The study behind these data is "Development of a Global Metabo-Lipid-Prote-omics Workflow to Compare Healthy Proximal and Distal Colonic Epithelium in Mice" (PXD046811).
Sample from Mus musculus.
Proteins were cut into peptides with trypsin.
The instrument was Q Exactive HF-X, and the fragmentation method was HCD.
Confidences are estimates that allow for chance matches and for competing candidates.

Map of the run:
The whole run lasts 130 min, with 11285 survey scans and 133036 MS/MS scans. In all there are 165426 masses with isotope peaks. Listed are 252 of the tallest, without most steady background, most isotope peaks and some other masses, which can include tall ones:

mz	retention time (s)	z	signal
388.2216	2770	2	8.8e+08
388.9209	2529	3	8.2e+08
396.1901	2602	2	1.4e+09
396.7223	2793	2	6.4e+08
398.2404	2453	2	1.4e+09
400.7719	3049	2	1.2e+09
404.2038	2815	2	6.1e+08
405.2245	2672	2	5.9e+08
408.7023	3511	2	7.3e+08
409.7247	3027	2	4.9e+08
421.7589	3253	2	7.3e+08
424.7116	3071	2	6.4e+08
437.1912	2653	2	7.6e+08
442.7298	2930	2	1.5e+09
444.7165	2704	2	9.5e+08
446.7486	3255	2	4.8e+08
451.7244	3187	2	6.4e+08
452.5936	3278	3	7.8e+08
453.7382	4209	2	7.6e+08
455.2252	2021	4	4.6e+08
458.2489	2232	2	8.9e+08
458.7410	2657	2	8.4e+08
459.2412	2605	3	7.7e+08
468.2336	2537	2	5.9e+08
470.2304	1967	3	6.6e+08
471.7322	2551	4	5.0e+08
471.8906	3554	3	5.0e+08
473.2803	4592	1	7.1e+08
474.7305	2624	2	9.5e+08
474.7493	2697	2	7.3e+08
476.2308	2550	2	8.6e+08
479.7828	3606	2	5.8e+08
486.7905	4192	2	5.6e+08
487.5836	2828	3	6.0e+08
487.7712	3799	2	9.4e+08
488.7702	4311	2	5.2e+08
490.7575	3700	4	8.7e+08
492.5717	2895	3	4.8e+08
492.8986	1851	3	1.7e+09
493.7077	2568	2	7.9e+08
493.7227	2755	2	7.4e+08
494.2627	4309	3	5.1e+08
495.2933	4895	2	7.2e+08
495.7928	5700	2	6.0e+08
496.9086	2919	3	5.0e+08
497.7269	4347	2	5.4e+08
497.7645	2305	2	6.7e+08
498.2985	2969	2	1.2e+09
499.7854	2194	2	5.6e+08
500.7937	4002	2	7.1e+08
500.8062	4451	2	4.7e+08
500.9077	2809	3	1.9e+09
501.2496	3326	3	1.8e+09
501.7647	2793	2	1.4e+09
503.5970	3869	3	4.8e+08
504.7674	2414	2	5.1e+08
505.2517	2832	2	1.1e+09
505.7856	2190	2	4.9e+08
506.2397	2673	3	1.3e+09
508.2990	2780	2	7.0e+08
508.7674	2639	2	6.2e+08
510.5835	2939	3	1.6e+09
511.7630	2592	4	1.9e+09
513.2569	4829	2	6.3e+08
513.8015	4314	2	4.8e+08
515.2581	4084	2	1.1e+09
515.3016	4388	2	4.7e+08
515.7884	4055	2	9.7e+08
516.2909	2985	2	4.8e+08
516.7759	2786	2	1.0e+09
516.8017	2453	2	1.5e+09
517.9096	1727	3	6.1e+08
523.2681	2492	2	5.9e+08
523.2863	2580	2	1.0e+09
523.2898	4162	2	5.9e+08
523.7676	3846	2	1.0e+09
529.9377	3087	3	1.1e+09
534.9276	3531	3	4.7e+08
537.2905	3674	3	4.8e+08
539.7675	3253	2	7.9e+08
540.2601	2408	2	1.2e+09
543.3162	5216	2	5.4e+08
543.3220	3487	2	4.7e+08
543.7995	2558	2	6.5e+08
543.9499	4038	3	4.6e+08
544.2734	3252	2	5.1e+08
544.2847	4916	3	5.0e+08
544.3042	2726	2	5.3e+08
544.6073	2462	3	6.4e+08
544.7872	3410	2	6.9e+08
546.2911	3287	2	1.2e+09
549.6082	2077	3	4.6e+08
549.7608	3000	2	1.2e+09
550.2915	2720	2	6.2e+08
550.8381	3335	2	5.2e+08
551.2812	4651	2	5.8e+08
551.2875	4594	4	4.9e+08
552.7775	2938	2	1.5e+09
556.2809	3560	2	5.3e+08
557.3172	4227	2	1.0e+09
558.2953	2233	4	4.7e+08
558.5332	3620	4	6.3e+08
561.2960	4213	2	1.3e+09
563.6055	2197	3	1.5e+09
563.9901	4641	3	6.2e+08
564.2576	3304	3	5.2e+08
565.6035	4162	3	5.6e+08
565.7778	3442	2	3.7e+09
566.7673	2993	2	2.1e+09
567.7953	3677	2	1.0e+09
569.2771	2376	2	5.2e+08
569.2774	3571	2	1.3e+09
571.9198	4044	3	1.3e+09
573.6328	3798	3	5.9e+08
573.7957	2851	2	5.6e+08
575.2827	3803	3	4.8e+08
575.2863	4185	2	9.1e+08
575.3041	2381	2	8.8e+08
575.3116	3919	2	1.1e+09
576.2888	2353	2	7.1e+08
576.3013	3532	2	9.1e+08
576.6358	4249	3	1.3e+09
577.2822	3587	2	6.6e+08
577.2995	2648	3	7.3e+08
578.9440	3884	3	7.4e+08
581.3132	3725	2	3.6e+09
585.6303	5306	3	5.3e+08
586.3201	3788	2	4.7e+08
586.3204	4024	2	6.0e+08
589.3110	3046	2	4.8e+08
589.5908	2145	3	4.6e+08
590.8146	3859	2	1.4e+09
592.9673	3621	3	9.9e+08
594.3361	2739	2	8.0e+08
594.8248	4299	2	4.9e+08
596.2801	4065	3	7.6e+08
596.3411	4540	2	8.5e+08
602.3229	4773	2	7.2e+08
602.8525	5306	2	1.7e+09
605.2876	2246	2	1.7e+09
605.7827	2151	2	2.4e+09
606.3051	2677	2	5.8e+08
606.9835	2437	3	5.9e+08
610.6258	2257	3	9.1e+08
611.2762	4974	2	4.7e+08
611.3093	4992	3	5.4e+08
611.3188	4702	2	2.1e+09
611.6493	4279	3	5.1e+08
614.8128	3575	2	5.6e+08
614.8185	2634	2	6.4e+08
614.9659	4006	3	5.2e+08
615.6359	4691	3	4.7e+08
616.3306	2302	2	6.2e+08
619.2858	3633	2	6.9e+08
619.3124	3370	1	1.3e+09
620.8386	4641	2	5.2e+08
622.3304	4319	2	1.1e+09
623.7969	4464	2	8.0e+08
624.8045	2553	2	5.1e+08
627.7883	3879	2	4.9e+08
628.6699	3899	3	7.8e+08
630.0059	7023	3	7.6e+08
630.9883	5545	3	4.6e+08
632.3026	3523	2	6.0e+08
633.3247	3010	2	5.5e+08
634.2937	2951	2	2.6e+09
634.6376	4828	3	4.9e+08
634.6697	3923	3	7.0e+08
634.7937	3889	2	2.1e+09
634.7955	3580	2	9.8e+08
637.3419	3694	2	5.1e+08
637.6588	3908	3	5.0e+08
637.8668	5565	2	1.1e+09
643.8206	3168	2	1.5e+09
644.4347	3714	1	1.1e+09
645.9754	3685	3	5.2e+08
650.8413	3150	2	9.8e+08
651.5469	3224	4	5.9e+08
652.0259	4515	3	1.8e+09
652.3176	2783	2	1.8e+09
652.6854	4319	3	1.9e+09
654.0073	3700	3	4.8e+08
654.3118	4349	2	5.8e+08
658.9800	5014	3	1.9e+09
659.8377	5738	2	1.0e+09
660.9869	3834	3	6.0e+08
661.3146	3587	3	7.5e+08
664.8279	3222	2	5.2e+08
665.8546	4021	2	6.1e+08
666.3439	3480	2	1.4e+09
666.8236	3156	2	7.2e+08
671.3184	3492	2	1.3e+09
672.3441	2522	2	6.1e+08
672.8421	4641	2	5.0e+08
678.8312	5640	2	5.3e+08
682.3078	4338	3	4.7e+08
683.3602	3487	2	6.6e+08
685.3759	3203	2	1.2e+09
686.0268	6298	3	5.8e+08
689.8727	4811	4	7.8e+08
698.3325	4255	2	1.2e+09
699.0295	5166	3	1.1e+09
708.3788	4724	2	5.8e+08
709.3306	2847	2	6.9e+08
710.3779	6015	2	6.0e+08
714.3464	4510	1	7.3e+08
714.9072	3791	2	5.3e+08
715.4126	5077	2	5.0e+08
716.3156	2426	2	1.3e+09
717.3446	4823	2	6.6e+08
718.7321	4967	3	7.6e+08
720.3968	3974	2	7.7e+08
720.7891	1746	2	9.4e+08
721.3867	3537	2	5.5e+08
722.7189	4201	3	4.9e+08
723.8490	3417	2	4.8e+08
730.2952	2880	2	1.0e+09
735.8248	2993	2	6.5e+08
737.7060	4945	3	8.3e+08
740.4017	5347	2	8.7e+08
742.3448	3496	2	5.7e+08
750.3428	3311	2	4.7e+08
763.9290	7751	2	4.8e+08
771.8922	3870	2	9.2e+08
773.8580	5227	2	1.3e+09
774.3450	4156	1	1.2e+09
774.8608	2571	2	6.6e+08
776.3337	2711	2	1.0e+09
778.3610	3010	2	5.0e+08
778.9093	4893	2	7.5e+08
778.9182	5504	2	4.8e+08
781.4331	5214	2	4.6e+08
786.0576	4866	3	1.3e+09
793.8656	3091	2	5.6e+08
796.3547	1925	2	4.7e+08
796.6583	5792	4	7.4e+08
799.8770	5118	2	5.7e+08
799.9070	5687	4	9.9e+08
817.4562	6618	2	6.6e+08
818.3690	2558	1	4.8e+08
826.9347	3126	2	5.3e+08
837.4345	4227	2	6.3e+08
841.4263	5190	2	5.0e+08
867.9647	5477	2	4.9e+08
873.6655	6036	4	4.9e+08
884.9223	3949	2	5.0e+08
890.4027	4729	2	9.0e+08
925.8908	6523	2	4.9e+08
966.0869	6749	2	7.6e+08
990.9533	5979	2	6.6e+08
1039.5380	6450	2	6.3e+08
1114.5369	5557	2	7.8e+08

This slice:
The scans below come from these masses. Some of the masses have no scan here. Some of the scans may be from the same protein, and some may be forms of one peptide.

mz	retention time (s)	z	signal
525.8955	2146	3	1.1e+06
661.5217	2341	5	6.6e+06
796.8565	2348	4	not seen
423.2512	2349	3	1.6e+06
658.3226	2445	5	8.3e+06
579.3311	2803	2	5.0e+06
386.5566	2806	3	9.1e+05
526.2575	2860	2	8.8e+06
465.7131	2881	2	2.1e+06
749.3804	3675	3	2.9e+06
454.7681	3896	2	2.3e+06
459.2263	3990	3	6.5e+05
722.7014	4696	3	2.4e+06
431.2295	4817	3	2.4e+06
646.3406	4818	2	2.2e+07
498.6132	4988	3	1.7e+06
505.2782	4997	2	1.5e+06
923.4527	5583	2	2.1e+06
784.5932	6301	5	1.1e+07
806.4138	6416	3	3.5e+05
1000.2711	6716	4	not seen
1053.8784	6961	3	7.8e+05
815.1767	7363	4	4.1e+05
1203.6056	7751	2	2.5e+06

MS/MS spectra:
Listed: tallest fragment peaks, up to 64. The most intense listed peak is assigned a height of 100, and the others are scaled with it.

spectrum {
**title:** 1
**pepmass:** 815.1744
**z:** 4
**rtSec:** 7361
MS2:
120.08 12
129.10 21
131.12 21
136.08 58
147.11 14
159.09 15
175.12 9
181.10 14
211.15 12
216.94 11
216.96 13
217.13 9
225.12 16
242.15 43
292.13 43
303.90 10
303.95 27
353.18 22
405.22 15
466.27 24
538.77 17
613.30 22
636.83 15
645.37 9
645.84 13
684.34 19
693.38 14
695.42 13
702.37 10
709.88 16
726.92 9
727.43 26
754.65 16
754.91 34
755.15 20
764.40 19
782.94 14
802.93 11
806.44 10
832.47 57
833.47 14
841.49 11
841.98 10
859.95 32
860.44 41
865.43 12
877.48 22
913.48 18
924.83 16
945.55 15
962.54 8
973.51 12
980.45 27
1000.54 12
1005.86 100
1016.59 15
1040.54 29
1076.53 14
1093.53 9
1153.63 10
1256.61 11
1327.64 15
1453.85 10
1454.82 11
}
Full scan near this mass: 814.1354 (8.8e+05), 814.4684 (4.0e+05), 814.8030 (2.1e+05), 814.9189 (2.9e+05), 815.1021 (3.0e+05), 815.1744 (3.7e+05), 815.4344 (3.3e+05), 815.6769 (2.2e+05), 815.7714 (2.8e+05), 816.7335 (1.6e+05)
Peptide call: GKTYPFRGAFPPVWNPLAYLDYNNLWR with an M+2 precursor
Confidence: 90%
From: Amine oxidase [flavin-containing] A (Maoa, Q64133)
Fragment ions: F immonium at 120.08 | Y immonium at 136.08 | W immonium at 159.09 | y_1 at 175.12 | y_5 at 702.37 | b_13^2 at 709.88 | b_14^2 at 802.93 | b_15^2 at 859.95 | b_15^2 isotope at 860.44 | y_6 at 865.43 | y_7 at 980.45 | b_18^2 at 1000.54 | y_8-NH3 at 1076.53 | y_8 at 1093.53 | y_9 at 1256.61 | y_10 at 1327.64

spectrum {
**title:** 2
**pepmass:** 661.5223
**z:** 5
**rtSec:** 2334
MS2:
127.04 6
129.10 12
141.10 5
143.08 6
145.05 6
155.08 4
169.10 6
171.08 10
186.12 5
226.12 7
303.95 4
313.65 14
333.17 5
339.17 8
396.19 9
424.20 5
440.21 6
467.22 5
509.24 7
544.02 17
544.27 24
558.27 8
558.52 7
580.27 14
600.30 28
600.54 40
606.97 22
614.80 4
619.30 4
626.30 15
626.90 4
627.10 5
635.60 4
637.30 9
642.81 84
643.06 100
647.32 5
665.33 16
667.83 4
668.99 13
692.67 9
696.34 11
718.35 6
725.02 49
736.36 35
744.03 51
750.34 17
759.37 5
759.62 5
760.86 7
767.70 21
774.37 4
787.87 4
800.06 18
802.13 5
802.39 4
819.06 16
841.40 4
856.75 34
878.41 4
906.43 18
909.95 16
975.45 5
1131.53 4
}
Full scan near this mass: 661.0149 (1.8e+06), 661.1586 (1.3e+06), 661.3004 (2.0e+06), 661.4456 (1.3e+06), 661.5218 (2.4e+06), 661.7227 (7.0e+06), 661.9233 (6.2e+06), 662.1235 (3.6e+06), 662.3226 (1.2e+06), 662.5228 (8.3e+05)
Peptide call: VGP[+15.9949]P[+15.9949]GPAGAP[+15.9949]GPAGPAGEP[+15.9949]GKEGPP[+15.9949]GLRGDP[+15.9949]GSHGR
Confidence: 30%
Other possibilities: VGPP[+15.9949]GP[+15.9949]AGAP[+15.9949]GPAGPAGEP[+15.9949]GKEGPP[+15.9949]GLRGDP[+15.9949]GSHGR (prob. 5%); something unlisted (prob. 65%)
Too few site-determining ions to place the modification firmly.
From: Collagen alpha-2(V) chain (Col5a2, Q3U962), if the peptide is right
Fragment ions, assuming the first: a_2 at 129.10 | int(PA-CO) at 141.10 | int(GP[+15.9949]-CO) at 143.08 | int(GP) at 155.08 | int(PA) at 169.10 | int(GP[+15.9949]) at 171.08 | int(GK) at 186.12 | int(GPA) at 226.12 | y_6^2 at 313.65 | int(P[+15.9949]GPA) at 339.17 | int(P[+15.9949]GPAG) at 396.19 | b_5 at 440.21 | int(P[+15.9949]GPAGA) at 467.22 | int(P[+15.9949]P[+15.9949]GPAG) at 509.24 | y_18^3 at 606.97 | y_6 at 626.30 | b_8-H2O at 647.32 | b_8 at 665.33 | y_13^2 at 667.83 | y_20^3 at 668.99 | y_21^3 at 692.67 | y_14^2 at 696.34 | b_9-H2O at 718.35 | y_22^3 at 725.02 | b_9 at 736.36 | y_23^3 at 744.03 | y_15^2 at 760.86 | y_24^3 at 767.70 | y_25^3 at 800.06 | y_26^3 at 819.06 | y_27^3 at 856.75 | b_11 at 906.43 | y_18^2 at 909.95 | b_14 at 1131.53

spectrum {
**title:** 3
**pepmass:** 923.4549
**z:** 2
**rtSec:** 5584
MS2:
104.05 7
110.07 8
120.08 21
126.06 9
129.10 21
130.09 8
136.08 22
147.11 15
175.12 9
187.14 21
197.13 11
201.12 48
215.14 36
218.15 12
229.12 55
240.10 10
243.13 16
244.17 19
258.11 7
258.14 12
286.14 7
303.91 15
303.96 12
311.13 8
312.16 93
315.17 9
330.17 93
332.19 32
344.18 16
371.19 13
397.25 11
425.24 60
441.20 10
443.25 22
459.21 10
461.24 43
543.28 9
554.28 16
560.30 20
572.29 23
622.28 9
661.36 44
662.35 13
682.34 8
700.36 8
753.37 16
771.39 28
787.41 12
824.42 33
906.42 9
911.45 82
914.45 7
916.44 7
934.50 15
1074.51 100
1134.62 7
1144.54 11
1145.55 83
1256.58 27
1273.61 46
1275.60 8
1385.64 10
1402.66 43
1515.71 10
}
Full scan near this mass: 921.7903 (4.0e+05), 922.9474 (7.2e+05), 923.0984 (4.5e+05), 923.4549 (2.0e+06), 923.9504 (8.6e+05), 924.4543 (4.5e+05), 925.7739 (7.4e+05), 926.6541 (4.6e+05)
Peptide call: none found
Some peaks fit a peptide that may have been co-isolated: DLTLEQAYSYTVENAK (2+), giving y_1 at 147.11 | y_2 at 218.15 | b_2 at 229.12 | b_3 at 330.17 | y_3 at 332.19 | b_4 at 443.25 | y_4 at 461.24 | y_5 at 560.30 | b_5 at 572.29 | b_6 at 700.36 | b_7 at 771.39 | y_7 at 824.42 | y_8 at 911.45 | y_9 at 1074.51 | y_10 at 1145.55 | y_11 at 1273.61 | y_12 at 1402.66

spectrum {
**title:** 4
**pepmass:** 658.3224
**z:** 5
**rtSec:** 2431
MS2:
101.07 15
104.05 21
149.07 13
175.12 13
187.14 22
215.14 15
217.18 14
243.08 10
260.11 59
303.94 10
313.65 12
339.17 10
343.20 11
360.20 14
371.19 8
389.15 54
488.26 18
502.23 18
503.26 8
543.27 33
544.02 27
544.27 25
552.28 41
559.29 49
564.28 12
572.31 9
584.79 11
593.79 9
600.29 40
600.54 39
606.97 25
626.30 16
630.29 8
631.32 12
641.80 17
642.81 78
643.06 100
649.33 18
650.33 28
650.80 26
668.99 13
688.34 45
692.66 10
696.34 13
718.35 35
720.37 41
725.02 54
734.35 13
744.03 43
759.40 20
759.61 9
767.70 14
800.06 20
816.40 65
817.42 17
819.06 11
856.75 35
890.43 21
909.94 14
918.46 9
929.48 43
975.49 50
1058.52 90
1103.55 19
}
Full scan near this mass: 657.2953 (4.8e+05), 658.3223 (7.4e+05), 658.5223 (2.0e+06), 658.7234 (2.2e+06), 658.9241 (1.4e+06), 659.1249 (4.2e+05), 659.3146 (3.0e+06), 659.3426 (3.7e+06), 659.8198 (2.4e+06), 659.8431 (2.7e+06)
Peptide call: VGP[+15.9949]PGPAGAP[+15.9949]GPAGPAGEP[+15.9949]GKEGP[+15.9949]PGLRGDP[+15.9949]GSHGR
Confidence: 30%
Other possibilities: something unlisted (prob. 70%)
From: Collagen alpha-2(V) chain (Col5a2, Q3U962), if the peptide is right
Fragment ions: y_1 at 175.12 | y_6^2 at 313.65 | int(AP[+15.9949]GP) at 339.17 | b_6-H2O at 503.26 | y_18^3 at 606.97 | y_6 at 626.30 | b_8-H2O at 631.32 | b_8 at 649.33 | y_20^3 at 668.99 | y_21^3 at 692.66 | y_14^2 at 696.34 | b_9 at 720.37 | y_22^3 at 725.02 | y_23^3 at 744.03 | y_24^3 at 767.70 | y_25^3 at 800.06 | y_16-NH3^2 at 816.40 | y_26^3 at 819.06 | y_27^3 at 856.75 | b_11 at 890.43 | y_18^2 at 909.94 | b_13 at 1058.52

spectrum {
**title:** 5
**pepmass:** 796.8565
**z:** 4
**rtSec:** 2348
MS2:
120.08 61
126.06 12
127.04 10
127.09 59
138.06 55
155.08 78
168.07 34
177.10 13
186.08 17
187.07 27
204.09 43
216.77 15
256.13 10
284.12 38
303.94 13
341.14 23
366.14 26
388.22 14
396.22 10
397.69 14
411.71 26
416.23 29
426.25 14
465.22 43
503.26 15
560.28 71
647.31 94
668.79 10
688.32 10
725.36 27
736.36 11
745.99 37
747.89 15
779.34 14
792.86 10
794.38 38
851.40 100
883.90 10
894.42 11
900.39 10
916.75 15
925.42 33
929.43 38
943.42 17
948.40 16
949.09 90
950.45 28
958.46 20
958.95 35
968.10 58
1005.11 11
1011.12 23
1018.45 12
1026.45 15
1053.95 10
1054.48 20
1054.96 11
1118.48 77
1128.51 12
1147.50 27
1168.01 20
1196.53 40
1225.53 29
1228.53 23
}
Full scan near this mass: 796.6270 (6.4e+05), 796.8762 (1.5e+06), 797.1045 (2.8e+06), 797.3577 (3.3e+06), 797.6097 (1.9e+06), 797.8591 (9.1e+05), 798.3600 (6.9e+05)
Peptide call: GPEGPP[+15.9949]GKP[+15.9949]GEDGEP[+15.9949]GRNGNTGEVGFSGSP[+15.9949]GAR
Confidence: 35%
Other possibilities: something unlisted (prob. 65%)
From: Collagen alpha-2(V) chain (Col5a2, Q3U962), if the peptide is right
Fragment ions: F immonium at 120.08 | a_2 at 127.09 | b_2 at 155.08 | a_3 at 256.13 | b_3 at 284.12 | b_4 at 341.14 | int(PP[+15.9949]GK) at 396.22 | y_8^2 at 397.69 | y_4 at 416.23 | y_5 at 503.26 | y_6 at 560.28 | y_7 at 647.31 | b_14^2 at 668.79 | b_8 at 736.36 | y_24^3 at 779.34 | y_8 at 794.38 | y_9 at 851.40 | b_11-NH3 at 1018.45

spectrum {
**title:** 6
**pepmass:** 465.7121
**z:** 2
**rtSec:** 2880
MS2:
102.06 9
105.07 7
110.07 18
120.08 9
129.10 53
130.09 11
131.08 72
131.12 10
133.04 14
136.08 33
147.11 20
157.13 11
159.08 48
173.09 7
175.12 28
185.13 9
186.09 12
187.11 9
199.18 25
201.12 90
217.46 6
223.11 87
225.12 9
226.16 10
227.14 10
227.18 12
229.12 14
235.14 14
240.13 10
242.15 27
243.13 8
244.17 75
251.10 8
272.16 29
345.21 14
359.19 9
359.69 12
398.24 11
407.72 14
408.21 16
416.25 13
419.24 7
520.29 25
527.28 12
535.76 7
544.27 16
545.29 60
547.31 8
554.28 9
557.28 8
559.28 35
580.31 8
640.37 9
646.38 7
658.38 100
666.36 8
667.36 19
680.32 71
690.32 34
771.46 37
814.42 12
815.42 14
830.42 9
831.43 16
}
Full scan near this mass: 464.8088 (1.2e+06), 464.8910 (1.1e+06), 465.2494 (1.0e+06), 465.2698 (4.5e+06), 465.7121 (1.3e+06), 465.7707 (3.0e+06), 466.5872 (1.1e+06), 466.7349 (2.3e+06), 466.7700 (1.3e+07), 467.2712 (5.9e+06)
Peptide call: SYC[+57.0215]TMIR
Confidence: 95%
From: Small ribosomal subunit protein mS39 (Ptcd3, Q14C51)
Fragment ions: C(cam) immonium at 133.04 | Y immonium at 136.08 | y_1 at 175.12 | a_2 at 223.11 | b_2 at 251.10 | y_3 at 419.24 | y_4 at 520.29 | y_5 at 680.32

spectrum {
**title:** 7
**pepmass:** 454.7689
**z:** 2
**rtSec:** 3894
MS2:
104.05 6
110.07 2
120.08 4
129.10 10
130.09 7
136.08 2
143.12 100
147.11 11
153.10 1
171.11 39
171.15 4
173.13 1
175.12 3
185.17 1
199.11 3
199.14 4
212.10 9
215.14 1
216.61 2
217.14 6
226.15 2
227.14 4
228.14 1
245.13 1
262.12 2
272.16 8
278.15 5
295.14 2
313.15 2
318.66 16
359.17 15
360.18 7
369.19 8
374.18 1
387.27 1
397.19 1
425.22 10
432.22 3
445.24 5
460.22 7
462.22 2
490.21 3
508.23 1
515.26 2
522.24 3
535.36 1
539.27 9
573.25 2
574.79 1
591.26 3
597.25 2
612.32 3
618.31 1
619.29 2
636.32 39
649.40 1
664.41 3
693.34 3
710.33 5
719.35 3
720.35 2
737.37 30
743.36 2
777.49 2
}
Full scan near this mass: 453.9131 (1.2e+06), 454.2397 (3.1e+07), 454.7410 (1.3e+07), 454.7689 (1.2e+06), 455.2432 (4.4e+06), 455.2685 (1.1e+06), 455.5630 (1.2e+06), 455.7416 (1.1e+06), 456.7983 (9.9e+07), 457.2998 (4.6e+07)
Peptide call: MLELFKK
Confidence: 90%
From: Small ribosomal subunit protein mS39 (Ptcd3, Q14C51)
Fragment ions: M immonium at 104.05 | F immonium at 120.08 | y_1-H2O at 129.10 | y_1-NH3 at 130.09 | y_1 at 147.11 | a_2 at 217.14 | b_2 at 245.13 | b_3 at 374.18 | y_4 at 535.36 | y_5 at 664.41 | y_6 at 777.49

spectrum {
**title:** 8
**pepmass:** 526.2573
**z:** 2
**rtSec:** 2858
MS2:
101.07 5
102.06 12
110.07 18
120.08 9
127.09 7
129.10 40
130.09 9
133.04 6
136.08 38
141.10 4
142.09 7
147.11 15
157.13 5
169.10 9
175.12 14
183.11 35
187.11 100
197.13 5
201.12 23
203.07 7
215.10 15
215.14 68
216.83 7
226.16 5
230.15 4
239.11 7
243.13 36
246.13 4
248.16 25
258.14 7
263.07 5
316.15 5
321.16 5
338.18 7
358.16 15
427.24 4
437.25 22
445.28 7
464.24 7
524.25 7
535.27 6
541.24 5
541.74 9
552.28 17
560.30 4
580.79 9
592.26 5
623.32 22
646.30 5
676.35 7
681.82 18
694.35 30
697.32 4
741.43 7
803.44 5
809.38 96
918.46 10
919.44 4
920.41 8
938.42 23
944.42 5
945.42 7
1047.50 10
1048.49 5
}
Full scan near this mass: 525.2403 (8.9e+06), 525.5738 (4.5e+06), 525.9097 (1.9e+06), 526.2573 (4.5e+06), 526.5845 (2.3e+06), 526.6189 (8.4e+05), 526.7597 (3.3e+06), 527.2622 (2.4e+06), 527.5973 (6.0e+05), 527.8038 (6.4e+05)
Peptide call: LEDAADVYR
Confidence: 99%
From: N-alpha-acetyltransferase 15, NatA auxiliary subunit (Naa15, Q80UM3)
Fragment ions: E immonium at 102.06 | Y immonium at 136.08 | y_1 at 175.12 | int(DV-CO) at 187.11 | int(DV) at 215.10 | a_2 at 215.14 | b_2 at 243.13 | y_2-NH3 at 321.16 | y_2 at 338.18 | b_3 at 358.16 | y_3 at 437.25 | y_4 at 552.28 | y_5 at 623.32 | y_6-H2O at 676.35 | y_6 at 694.35 | y_7 at 809.38 | y_8-H2O at 920.41 | y_8 at 938.42

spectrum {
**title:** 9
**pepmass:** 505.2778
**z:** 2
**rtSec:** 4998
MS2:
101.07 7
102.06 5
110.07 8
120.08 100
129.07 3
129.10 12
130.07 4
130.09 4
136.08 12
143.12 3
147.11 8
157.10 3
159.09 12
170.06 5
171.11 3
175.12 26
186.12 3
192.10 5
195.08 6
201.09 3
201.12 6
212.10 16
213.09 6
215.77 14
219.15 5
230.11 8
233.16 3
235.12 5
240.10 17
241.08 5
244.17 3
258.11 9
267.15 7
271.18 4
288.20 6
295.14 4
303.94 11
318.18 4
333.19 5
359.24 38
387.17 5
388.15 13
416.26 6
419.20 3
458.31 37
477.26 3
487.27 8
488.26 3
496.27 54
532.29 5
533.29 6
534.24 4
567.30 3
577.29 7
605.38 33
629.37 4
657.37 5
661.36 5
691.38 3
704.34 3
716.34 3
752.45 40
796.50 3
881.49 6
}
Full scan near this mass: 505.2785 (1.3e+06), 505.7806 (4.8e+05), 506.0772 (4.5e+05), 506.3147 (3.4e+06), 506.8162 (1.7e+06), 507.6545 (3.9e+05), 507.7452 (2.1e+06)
Peptide call: QEFFVALR
Confidence: 99%
From: Epidermal growth factor receptor substrate 15 (Eps15, P42567)
Fragment ions: a_1 at 101.07 | E immonium at 102.06 | F immonium at 120.08 | int(VA-CO) at 143.12 | int(VA) at 171.11 | y_1 at 175.12 | a_2 at 230.11 | b_2-H2O at 240.10 | b_2-NH3 at 241.08 | b_2 at 258.11 | int(FF-CO) at 267.15 | y_2-NH3 at 271.18 | y_2 at 288.20 | int(FF) at 295.14 | int(FVA) at 318.18 | y_3 at 359.24 | b_3-H2O at 387.17 | b_3-NH3 at 388.15 | y_4 at 458.31 | p-H2O^2 at 496.27 | b_4-H2O at 534.24 | y_5 at 605.38 | b_6-H2O at 704.34 | y_6 at 752.45 | y_7 at 881.49

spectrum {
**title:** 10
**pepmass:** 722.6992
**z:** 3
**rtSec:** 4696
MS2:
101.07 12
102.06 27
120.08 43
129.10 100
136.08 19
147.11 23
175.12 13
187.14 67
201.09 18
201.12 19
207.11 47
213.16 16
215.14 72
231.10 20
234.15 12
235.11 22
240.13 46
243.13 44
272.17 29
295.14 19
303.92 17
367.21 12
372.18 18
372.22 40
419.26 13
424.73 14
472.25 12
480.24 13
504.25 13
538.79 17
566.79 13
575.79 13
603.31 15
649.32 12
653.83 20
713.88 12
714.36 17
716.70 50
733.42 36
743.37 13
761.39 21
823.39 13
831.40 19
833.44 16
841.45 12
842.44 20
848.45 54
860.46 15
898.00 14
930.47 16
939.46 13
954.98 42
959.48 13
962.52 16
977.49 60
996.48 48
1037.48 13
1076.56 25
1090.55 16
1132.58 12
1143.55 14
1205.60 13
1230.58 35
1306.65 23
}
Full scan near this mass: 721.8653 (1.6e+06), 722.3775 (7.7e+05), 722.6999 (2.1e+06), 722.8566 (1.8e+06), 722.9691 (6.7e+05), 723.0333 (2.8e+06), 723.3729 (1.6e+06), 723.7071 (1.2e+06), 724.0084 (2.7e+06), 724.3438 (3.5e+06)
Peptide call: EKGADFLVTEVEN[+0.9840]GGSLGSKK
Confidence: 99%
From: Pyruvate kinase PKM (Pkm, P52480)
Fragment ions: a_1 at 102.06 | F immonium at 120.08 | y_1-H2O at 129.10 | y_1 at 147.11 | int(VT) at 201.12 | int(LV) at 213.16 | int(TE) at 231.10 | b_2-H2O at 240.13 | y_8^2 at 367.21 | y_4 at 419.26 | y_9^2 at 424.73 | b_9-H2O^2 at 472.25 | y_10-H2O^2 at 480.24 | y_11^2 at 538.79 | y_12^2 at 603.31 | y_13^2 at 653.83 | p-H2O^3 at 716.70 | y_8 at 733.42 | b_7-H2O at 743.37 | b_7 at 761.39 | y_16^2 at 833.44 | b_8-H2O at 842.44 | y_9 at 848.45 | b_8 at 860.46 | y_19^2 at 954.98 | y_10-H2O at 959.48 | y_10 at 977.49 | y_11 at 1076.56 | b_10 at 1090.55 | y_12 at 1205.60 | y_13 at 1306.65

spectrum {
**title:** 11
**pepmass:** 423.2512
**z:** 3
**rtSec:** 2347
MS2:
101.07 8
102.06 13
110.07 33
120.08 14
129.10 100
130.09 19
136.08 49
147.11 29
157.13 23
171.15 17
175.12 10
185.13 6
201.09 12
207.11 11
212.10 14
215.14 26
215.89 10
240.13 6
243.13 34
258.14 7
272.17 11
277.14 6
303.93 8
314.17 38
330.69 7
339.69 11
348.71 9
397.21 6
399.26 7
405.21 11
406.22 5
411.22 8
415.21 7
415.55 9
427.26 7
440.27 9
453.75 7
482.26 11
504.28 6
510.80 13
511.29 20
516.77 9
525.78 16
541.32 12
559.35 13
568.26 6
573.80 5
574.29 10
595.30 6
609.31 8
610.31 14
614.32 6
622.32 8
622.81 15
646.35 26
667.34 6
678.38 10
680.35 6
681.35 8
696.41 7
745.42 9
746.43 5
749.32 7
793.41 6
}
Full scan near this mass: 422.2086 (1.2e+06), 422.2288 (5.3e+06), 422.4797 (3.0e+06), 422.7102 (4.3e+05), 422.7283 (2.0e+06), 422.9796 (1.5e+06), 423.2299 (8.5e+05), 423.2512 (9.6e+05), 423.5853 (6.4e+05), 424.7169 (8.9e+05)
Peptide call: TKQTIHGILEK
Confidence: 90%
From: Fructose-2,6-bisphosphatase TIGAR (Tigar, Q8BZA9)
Fragment ions: Q immonium at 101.07 | E immonium at 102.06 | H immonium at 110.07 | y_1-H2O at 129.10 | y_1-NH3 at 130.09 | y_1 at 147.11 | y_2-H2O at 258.14 | y_6-H2O^2 at 339.69 | y_6^2 at 348.71 | y_9-H2O^2 at 510.80 | y_9-NH3^2 at 511.29 | y_5 at 559.35 | y_6-H2O at 678.38 | y_6 at 696.41

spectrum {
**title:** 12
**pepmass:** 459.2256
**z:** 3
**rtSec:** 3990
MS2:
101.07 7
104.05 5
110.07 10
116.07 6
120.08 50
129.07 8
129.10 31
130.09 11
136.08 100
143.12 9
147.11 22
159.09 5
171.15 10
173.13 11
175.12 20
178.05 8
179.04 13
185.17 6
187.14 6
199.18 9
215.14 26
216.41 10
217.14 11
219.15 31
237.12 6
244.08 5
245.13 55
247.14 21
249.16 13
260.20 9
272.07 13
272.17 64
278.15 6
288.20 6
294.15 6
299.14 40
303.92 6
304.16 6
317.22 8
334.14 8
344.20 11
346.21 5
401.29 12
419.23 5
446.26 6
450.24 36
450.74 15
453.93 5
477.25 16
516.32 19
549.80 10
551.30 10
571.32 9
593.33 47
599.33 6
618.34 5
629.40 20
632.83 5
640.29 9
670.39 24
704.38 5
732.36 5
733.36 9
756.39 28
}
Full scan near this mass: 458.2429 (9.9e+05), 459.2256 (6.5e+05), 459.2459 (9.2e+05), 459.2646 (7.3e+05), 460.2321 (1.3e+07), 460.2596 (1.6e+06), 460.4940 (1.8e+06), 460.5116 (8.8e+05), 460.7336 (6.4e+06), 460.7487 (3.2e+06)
Peptide call: QHAGMFNIAQMK
Confidence: 90%
From: Molybdenum cofactor biosynthesis protein 1 (Mocs1, Q5RKZ7)
Fragment ions: a_1 at 101.07 | M immonium at 104.05 | H immonium at 110.07 | F immonium at 120.08 | y_1-H2O at 129.10 | y_1-NH3 at 130.09 | y_1 at 147.11 | y_2 at 278.15 | y_4 at 477.25 | y_6 at 704.38

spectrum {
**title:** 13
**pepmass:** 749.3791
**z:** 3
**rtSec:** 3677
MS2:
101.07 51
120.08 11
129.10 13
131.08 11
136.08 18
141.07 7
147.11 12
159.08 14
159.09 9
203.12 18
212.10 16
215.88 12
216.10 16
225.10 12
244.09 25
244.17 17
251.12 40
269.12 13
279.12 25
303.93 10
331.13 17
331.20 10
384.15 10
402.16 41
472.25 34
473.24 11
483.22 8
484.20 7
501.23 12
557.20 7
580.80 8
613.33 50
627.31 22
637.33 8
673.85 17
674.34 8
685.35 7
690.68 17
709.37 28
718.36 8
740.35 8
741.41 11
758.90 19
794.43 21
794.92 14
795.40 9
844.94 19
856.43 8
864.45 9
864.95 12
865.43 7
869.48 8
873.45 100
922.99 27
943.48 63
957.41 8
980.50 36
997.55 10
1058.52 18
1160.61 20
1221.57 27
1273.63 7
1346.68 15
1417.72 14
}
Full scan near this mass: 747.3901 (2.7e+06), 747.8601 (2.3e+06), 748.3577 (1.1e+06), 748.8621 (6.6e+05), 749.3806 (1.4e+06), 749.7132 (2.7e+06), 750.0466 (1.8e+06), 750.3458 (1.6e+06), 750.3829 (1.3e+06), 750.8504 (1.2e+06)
Peptide call: ASQDVGTAVAWYQQKPGQSPK
Confidence: 99%
From: Immunoglobulin kappa variable 6-23 (Igkv6-23, A0A140T8N5)
Fragment ions: Q immonium at 101.07 | y_1-H2O at 129.10 | a_2 at 131.08 | Y immonium at 136.08 | b_2-H2O at 141.07 | y_1 at 147.11 | b_2 at 159.08 | W immonium at 159.09 | int(SQ) at 216.10 | int(QD) at 244.09 | y_2 at 244.17 | b_3-H2O at 269.12 | int(SQD) at 331.13 | y_3 at 331.20 | b_4-H2O at 384.15 | b_4 at 402.16 | a_5 at 473.24 | b_5-H2O at 483.22 | b_5-NH3 at 484.20 | b_5 at 501.23 | y_10^2 at 580.80 | y_6 at 613.33 | y_11^2 at 673.85 | y_12^2 at 709.37 | y_13^2 at 758.90 | y_15^2 at 844.94 | y_16-H2O^2 at 864.45 | y_16-H2O^2 isotope at 864.95 | y_8 at 869.48 | y_16^2 at 873.45 | y_17^2 at 922.99 | y_18^2 at 980.50 | y_9 at 997.55 | y_10 at 1160.61 | y_11 at 1346.68 | y_12 at 1417.72

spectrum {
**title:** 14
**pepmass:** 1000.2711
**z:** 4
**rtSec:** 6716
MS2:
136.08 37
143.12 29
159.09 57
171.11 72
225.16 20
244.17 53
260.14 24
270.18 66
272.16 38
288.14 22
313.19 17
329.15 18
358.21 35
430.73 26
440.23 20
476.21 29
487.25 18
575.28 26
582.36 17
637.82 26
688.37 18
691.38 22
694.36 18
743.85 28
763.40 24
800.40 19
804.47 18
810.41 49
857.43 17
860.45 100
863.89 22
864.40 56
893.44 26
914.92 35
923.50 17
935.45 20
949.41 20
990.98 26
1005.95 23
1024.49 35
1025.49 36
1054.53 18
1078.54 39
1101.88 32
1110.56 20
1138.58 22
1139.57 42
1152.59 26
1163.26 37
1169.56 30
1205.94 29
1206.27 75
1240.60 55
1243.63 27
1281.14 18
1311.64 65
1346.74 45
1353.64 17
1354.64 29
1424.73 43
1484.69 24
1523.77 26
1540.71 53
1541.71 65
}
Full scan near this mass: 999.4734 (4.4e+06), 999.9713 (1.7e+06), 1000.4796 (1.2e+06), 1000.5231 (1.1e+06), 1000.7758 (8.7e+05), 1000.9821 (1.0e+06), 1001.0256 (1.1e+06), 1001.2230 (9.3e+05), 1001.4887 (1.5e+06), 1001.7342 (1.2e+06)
Peptide call: VAVLQALASTVNRDPTAAPYVFHDDPYLIPTSALESR
Confidence: 90%
From: Small ribosomal subunit protein mS39 (Ptcd3, Q14C51)
Fragment ions: Y immonium at 136.08 | a_2 at 143.12 | b_2 at 171.11 | b_3 at 270.18 | int(LAS) at 272.16 | int(LQA) at 313.19 | y_8^2 at 430.73 | y_4-NH3 at 487.25 | b_6 at 582.36 | y_7 at 763.40 | y_15^2 at 857.43 | y_8 at 860.45 | y_30^3 at 1101.88 | y_19^2 at 1110.56 | y_31^3 at 1139.57 | y_32^3 at 1163.26 | y_33^3 at 1205.94 | y_33^3 isotope at 1206.27 | y_34^3 at 1243.63 | y_12 at 1346.74
Further peaks fit a co-eluting peptide: FDGGVVIAADMLGSYGSLAR (2+), giving b_5 at 476.21 | b_6 at 575.28 | b_7 at 688.37 | y_8 at 810.41 | y_9 at 923.50 | y_10 at 1054.53 | y_11 at 1169.56 | y_12 at 1240.60 | y_13 at 1311.64 | y_14 at 1424.73

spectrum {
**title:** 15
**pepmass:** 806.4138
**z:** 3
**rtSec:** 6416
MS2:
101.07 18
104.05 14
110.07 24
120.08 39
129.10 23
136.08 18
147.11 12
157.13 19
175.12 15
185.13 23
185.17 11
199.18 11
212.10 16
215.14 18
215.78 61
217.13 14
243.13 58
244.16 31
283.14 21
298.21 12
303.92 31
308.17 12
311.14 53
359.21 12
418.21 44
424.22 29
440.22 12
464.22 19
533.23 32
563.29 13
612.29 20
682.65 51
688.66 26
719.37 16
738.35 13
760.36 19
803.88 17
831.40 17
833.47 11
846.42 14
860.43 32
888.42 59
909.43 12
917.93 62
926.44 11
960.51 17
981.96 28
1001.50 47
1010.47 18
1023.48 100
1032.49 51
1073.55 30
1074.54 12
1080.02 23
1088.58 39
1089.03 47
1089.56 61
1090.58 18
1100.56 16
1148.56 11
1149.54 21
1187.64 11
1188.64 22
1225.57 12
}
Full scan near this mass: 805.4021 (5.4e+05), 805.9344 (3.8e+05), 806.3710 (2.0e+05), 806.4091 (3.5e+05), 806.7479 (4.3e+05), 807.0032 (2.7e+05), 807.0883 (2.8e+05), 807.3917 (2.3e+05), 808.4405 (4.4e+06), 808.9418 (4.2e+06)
Peptide call: AIISWMEKNPFVLGANLN[+0.9840]GGER
Confidence: 99%
From: Adipocyte enhancer-binding protein 1 (Aebp1, Q640N1)
Fragment ions: M immonium at 104.05 | F immonium at 120.08 | a_2 at 157.13 | y_1 at 175.12 | b_2 at 185.13 | b_3 at 298.21 | y_4 at 418.21 | y_5 at 533.23 | y_7 at 760.36 | y_9 at 888.42 | y_10 at 1001.50 | b_9 at 1073.55

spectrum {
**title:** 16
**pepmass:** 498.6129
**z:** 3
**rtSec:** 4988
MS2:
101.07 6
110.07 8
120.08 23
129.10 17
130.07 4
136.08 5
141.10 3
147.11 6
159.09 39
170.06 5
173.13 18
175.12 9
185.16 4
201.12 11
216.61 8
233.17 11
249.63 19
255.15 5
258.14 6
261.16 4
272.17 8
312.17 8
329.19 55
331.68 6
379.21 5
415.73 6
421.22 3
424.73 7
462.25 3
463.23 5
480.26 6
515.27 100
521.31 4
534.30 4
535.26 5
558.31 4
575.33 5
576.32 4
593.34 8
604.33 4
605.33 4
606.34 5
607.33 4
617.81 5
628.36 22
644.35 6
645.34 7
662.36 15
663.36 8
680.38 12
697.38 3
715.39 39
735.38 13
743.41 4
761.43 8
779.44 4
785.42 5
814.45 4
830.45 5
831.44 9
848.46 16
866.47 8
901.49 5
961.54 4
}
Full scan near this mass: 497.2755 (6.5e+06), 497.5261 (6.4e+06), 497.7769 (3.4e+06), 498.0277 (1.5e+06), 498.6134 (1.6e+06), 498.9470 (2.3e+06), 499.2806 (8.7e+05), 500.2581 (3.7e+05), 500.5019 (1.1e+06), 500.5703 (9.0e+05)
Peptide call: QLHTLSVSLWGPR
Confidence: 99%
From: Carbonic anhydrase 9 (Ca9, Q8VHB5)
Fragment ions: a_1 at 101.07 | H immonium at 110.07 | W immonium at 159.09 | int(LS-CO) at 173.13 | y_1 at 175.12 | int(LS) at 201.12 | y_4-NH3^2 at 249.63 | y_2-NH3 at 255.15 | y_4^2 at 258.14 | y_2 at 272.17 | y_3-NH3 at 312.17 | y_3 at 329.19 | b_6-H2O^2 at 331.68 | b_3 at 379.21 | b_8-H2O^2 at 424.73 | b_4-H2O at 462.25 | b_4-NH3 at 463.23 | b_4 at 480.26 | y_4 at 515.27 | y_10^2 at 558.31 | b_5-H2O at 575.33 | b_5-NH3 at 576.32 | b_5 at 593.34 | y_5 at 628.36 | b_6-H2O at 662.36 | b_6-NH3 at 663.36 | b_6 at 680.38 | y_6-H2O at 697.38 | y_6 at 715.39 | b_7-H2O at 761.43 | b_7 at 779.44 | y_7 at 814.45 | b_8-H2O at 848.46 | b_8 at 866.47 | y_8 at 901.49 | b_9-H2O at 961.54

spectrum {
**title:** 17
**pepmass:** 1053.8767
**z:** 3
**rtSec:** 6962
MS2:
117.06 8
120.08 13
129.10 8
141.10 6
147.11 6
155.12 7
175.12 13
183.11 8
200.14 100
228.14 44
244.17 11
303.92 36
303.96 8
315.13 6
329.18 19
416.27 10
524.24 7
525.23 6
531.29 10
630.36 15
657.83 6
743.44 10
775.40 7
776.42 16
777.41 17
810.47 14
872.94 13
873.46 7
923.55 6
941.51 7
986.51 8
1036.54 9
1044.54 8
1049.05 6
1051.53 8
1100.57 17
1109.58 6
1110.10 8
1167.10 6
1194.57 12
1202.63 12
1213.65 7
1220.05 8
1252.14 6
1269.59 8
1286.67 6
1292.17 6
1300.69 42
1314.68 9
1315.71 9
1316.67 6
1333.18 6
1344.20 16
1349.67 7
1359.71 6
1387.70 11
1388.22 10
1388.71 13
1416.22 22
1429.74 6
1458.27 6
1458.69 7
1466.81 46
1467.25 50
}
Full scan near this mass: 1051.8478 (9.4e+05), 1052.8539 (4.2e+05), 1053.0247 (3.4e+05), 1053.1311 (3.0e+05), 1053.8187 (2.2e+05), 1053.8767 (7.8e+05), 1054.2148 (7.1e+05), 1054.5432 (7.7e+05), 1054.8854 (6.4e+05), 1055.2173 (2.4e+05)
Peptide call: NITGSSPVADFSAIKELDTLNNEIVDLQR
Confidence: 99%
From: Epidermal growth factor receptor substrate 15 (Eps15, P42567)
Fragment ions: F immonium at 120.08 | y_1 at 175.12 | a_2 at 200.14 | b_2 at 228.14 | b_3 at 329.18 | y_3 at 416.27 | y_4 at 531.29 | y_5 at 630.36 | y_6 at 743.44 | y_8 at 986.51 | y_9 at 1100.57 | y_19^2 at 1109.58 | y_20^2 at 1167.10 | y_21^2 at 1202.63 | y_10 at 1213.65 | y_22^2 at 1252.14 | y_23-NH3^2 at 1292.17 | y_23^2 at 1300.69 | y_11 at 1314.68 | y_24^2 at 1344.20 | y_25^2 at 1387.70 | y_26^2 at 1416.22 | y_12 at 1429.74

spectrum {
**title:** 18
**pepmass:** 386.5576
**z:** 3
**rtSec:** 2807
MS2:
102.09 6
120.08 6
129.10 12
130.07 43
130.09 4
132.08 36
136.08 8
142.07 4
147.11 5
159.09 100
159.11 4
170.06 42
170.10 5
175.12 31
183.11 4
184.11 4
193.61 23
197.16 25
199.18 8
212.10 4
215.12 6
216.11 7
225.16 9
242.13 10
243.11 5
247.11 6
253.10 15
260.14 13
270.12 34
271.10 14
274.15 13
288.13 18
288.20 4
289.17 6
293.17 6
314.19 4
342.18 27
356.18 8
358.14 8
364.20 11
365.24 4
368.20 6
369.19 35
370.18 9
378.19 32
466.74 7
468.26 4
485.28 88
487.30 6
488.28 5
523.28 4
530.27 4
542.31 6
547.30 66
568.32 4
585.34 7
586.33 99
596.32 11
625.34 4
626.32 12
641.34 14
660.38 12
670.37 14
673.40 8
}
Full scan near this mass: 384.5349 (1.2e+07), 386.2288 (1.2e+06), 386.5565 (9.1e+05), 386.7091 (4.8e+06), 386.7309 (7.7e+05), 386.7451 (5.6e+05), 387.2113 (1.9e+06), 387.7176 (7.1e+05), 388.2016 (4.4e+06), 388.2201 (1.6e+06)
Peptide call: KETLTPAELR
Confidence: 90%
From: Protein S100-A14 (S100a14, Q9D2Q8)
Fragment ions: y_1 at 175.12 | y_2 at 288.20 | y_5^2 at 293.17 | y_4 at 488.28 | y_5 at 585.34

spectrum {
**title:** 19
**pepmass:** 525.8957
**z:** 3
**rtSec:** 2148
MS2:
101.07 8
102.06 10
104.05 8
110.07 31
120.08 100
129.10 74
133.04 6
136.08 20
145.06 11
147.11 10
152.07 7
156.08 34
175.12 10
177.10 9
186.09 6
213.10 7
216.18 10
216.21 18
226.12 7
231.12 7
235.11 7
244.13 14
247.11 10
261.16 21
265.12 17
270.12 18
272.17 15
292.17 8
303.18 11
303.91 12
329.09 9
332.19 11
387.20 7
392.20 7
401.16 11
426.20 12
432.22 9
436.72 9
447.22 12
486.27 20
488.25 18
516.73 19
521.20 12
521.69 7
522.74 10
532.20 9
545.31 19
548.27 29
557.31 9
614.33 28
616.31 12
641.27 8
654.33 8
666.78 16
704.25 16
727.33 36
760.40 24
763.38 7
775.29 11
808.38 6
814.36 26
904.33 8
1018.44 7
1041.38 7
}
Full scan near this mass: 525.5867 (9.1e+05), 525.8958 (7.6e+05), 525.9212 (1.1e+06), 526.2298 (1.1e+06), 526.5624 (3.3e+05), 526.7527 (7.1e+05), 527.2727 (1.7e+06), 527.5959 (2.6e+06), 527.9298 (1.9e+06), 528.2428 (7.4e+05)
Peptide call: SGVYKHEAGDMMGGH
Confidence: 99%
From: Cathepsin B (Ctsb, P10605)
Fragment ions: E immonium at 102.06 | M immonium at 104.05 | H immonium at 110.07 | Y immonium at 136.08 | b_2 at 145.06 | y_1 at 156.08 | y_2 at 213.10 | b_3-H2O at 226.12 | b_3 at 244.13 | y_3 at 270.12 | b_7-H2O^2 at 392.20 | y_4 at 401.16 | b_8^2 at 436.72 | y_10^2 at 521.20 | b_10^2 at 522.74 | y_5 at 532.20 | b_6-H2O at 654.33 | y_12^2 at 666.78 | y_7 at 704.25 | y_8 at 775.29 | y_9 at 904.33 | y_10 at 1041.38

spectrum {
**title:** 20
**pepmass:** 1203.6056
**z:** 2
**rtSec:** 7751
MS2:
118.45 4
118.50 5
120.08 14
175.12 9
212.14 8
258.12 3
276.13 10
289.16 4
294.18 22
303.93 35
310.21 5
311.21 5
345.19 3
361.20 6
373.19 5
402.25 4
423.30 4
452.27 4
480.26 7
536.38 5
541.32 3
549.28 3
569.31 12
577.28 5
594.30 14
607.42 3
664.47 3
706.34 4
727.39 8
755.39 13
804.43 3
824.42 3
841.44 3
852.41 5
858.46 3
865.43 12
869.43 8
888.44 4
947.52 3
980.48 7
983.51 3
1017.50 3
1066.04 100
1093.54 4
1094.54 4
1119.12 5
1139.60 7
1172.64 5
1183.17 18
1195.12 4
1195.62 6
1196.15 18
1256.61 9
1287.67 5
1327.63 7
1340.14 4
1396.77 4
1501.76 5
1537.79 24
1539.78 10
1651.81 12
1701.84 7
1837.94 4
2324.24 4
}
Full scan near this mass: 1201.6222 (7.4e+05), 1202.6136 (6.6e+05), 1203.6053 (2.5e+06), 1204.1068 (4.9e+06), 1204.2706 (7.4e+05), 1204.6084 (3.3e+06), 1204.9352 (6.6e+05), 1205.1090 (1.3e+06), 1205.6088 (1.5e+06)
Peptide call: GAFPPVWNPLAYLDYNNLWR
Confidence: 99%
From: Amine oxidase [flavin-containing] A (Maoa, Q64133)
Fragment ions: F immonium at 120.08 | y_1 at 175.12 | b_3-H2O at 258.12 | b_3 at 276.13 | int(PPV) at 294.18 | a_4 at 345.19 | y_2 at 361.20 | b_4 at 373.19 | a_6 at 541.32 | b_6 at 569.31 | int(PPVWN) at 594.30 | a_7 at 727.39 | b_7 at 755.39 | a_8 at 841.44 | b_8-NH3 at 852.41 | y_6 at 865.43 | b_8 at 869.43 | y_17^2 at 1066.04 | y_8 at 1093.54 | y_8 isotope at 1094.54 | y_9 at 1256.61 | y_10 at 1327.63 | y_12 at 1537.79 | y_13 at 1651.81

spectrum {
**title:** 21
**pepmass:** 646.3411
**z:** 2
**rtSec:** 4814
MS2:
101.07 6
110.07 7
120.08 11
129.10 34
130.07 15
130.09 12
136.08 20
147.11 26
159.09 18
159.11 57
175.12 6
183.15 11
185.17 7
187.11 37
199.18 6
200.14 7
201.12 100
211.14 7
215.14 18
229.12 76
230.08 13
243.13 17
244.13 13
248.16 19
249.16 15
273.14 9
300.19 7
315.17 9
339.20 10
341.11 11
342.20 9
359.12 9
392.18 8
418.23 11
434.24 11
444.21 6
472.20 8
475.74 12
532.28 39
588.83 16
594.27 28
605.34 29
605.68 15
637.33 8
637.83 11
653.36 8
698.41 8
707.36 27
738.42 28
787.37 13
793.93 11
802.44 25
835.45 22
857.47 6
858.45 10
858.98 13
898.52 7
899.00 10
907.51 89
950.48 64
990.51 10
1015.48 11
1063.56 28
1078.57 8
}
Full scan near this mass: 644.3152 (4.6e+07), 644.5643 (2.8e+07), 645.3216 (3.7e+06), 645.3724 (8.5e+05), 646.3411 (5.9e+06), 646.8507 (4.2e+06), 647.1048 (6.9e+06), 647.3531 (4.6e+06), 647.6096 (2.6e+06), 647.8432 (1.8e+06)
Peptide call: DLIDKIC[+57.0215]WTK
Confidence: 99%
From: Amine oxidase [flavin-containing] A (Maoa, Q64133)
Fragment ions: y_1-H2O at 129.10 | y_1-NH3 at 130.09 | y_1 at 147.11 | W immonium at 159.09 | a_2 at 201.12 | b_2 at 229.12 | int(DK) at 244.13 | y_2 at 248.16 | b_3 at 342.20 | y_6^2 at 418.23 | y_3 at 434.24 | y_7^2 at 475.74 | y_8^2 at 532.28 | y_9^2 at 588.83 | y_4 at 594.27 | p-H2O^2 at 637.33 | p-NH3^2 at 637.83 | b_6 at 698.41 | y_5 at 707.36 | y_6 at 835.45 | y_7 at 950.48 | y_8 at 1063.56

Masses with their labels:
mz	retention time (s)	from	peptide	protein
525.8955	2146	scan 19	SGVYKHEAGDMMGGH	Ctsb
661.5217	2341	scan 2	VGP[+15.9949]P[+15.9949]GPAGAP[+15.9949]GPAGPAGEP[+15.9949]GKEGPP[+15.9949]GLRGDP[+15.9949]GSHGR (only a guess)	Col5a2, if the peptide is right
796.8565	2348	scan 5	GPEGPP[+15.9949]GKP[+15.9949]GEDGEP[+15.9949]GRNGNTGEVGFSGSP[+15.9949]GAR (only a guess)	Col5a2, if the peptide is right
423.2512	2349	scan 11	TKQTIHGILEK	Tigar
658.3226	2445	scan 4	VGP[+15.9949]PGPAGAP[+15.9949]GPAGPAGEP[+15.9949]GKEGP[+15.9949]PGLRGDP[+15.9949]GSHGR (only a guess)	Col5a2, if the peptide is right
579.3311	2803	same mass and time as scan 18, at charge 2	KETLTPAELR	S100a14
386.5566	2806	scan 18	KETLTPAELR	S100a14
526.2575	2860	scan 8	LEDAADVYR	Naa15
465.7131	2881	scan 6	SYC[+57.0215]TMIR	Ptcd3
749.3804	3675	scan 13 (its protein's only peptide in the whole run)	ASQDVGTAVAWYQQKPGQSPK	Igkv6-23 (rests on one peptide)
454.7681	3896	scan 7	MLELFKK	Ptcd3
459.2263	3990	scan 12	QHAGMFNIAQMK	Mocs1
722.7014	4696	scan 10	EKGADFLVTEVEN[+0.9840]GGSLGSKK	Pkm
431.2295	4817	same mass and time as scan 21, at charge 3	DLIDKIC[+57.0215]WTK	Maoa
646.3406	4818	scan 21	DLIDKIC[+57.0215]WTK	Maoa
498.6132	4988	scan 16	QLHTLSVSLWGPR	Ca9
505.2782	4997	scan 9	QEFFVALR	Eps15
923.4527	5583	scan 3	no label	-
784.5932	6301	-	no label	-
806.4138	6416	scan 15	AIISWMEKNPFVLGANLN[+0.9840]GGER	Aebp1
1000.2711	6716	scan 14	VAVLQALASTVNRDPTAAPYVFHDDPYLIPTSALESR	Ptcd3
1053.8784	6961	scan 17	NITGSSPVADFSAIKELDTLNNEIVDLQR	Eps15
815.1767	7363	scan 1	GKTYPFRGAFPPVWNPLAYLDYNNLWR with an M+2 precursor	Maoa
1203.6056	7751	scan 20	GAFPPVWNPLAYLDYNNLWR	Maoa

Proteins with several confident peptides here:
- Scans 1, 20 and 21: 3 peptides of Amine oxidase [flavin-containing] A (Maoa, Q64133). These scans cover residues 103-129 and 159-168 of its 526 residues.
- Scans 6, 7 and 14: 3 peptides of Small ribosomal subunit protein mS39 (Ptcd3, Q14C51). These scans cover residues 69-105, 257-263 and 595-601 of its 685 residues.
- Scans 9 and 17: 2 peptides of Epidermal growth factor receptor substrate 15 (Eps15, P42567). These scans cover residues 71-78 and 319-347 of its 897 residues.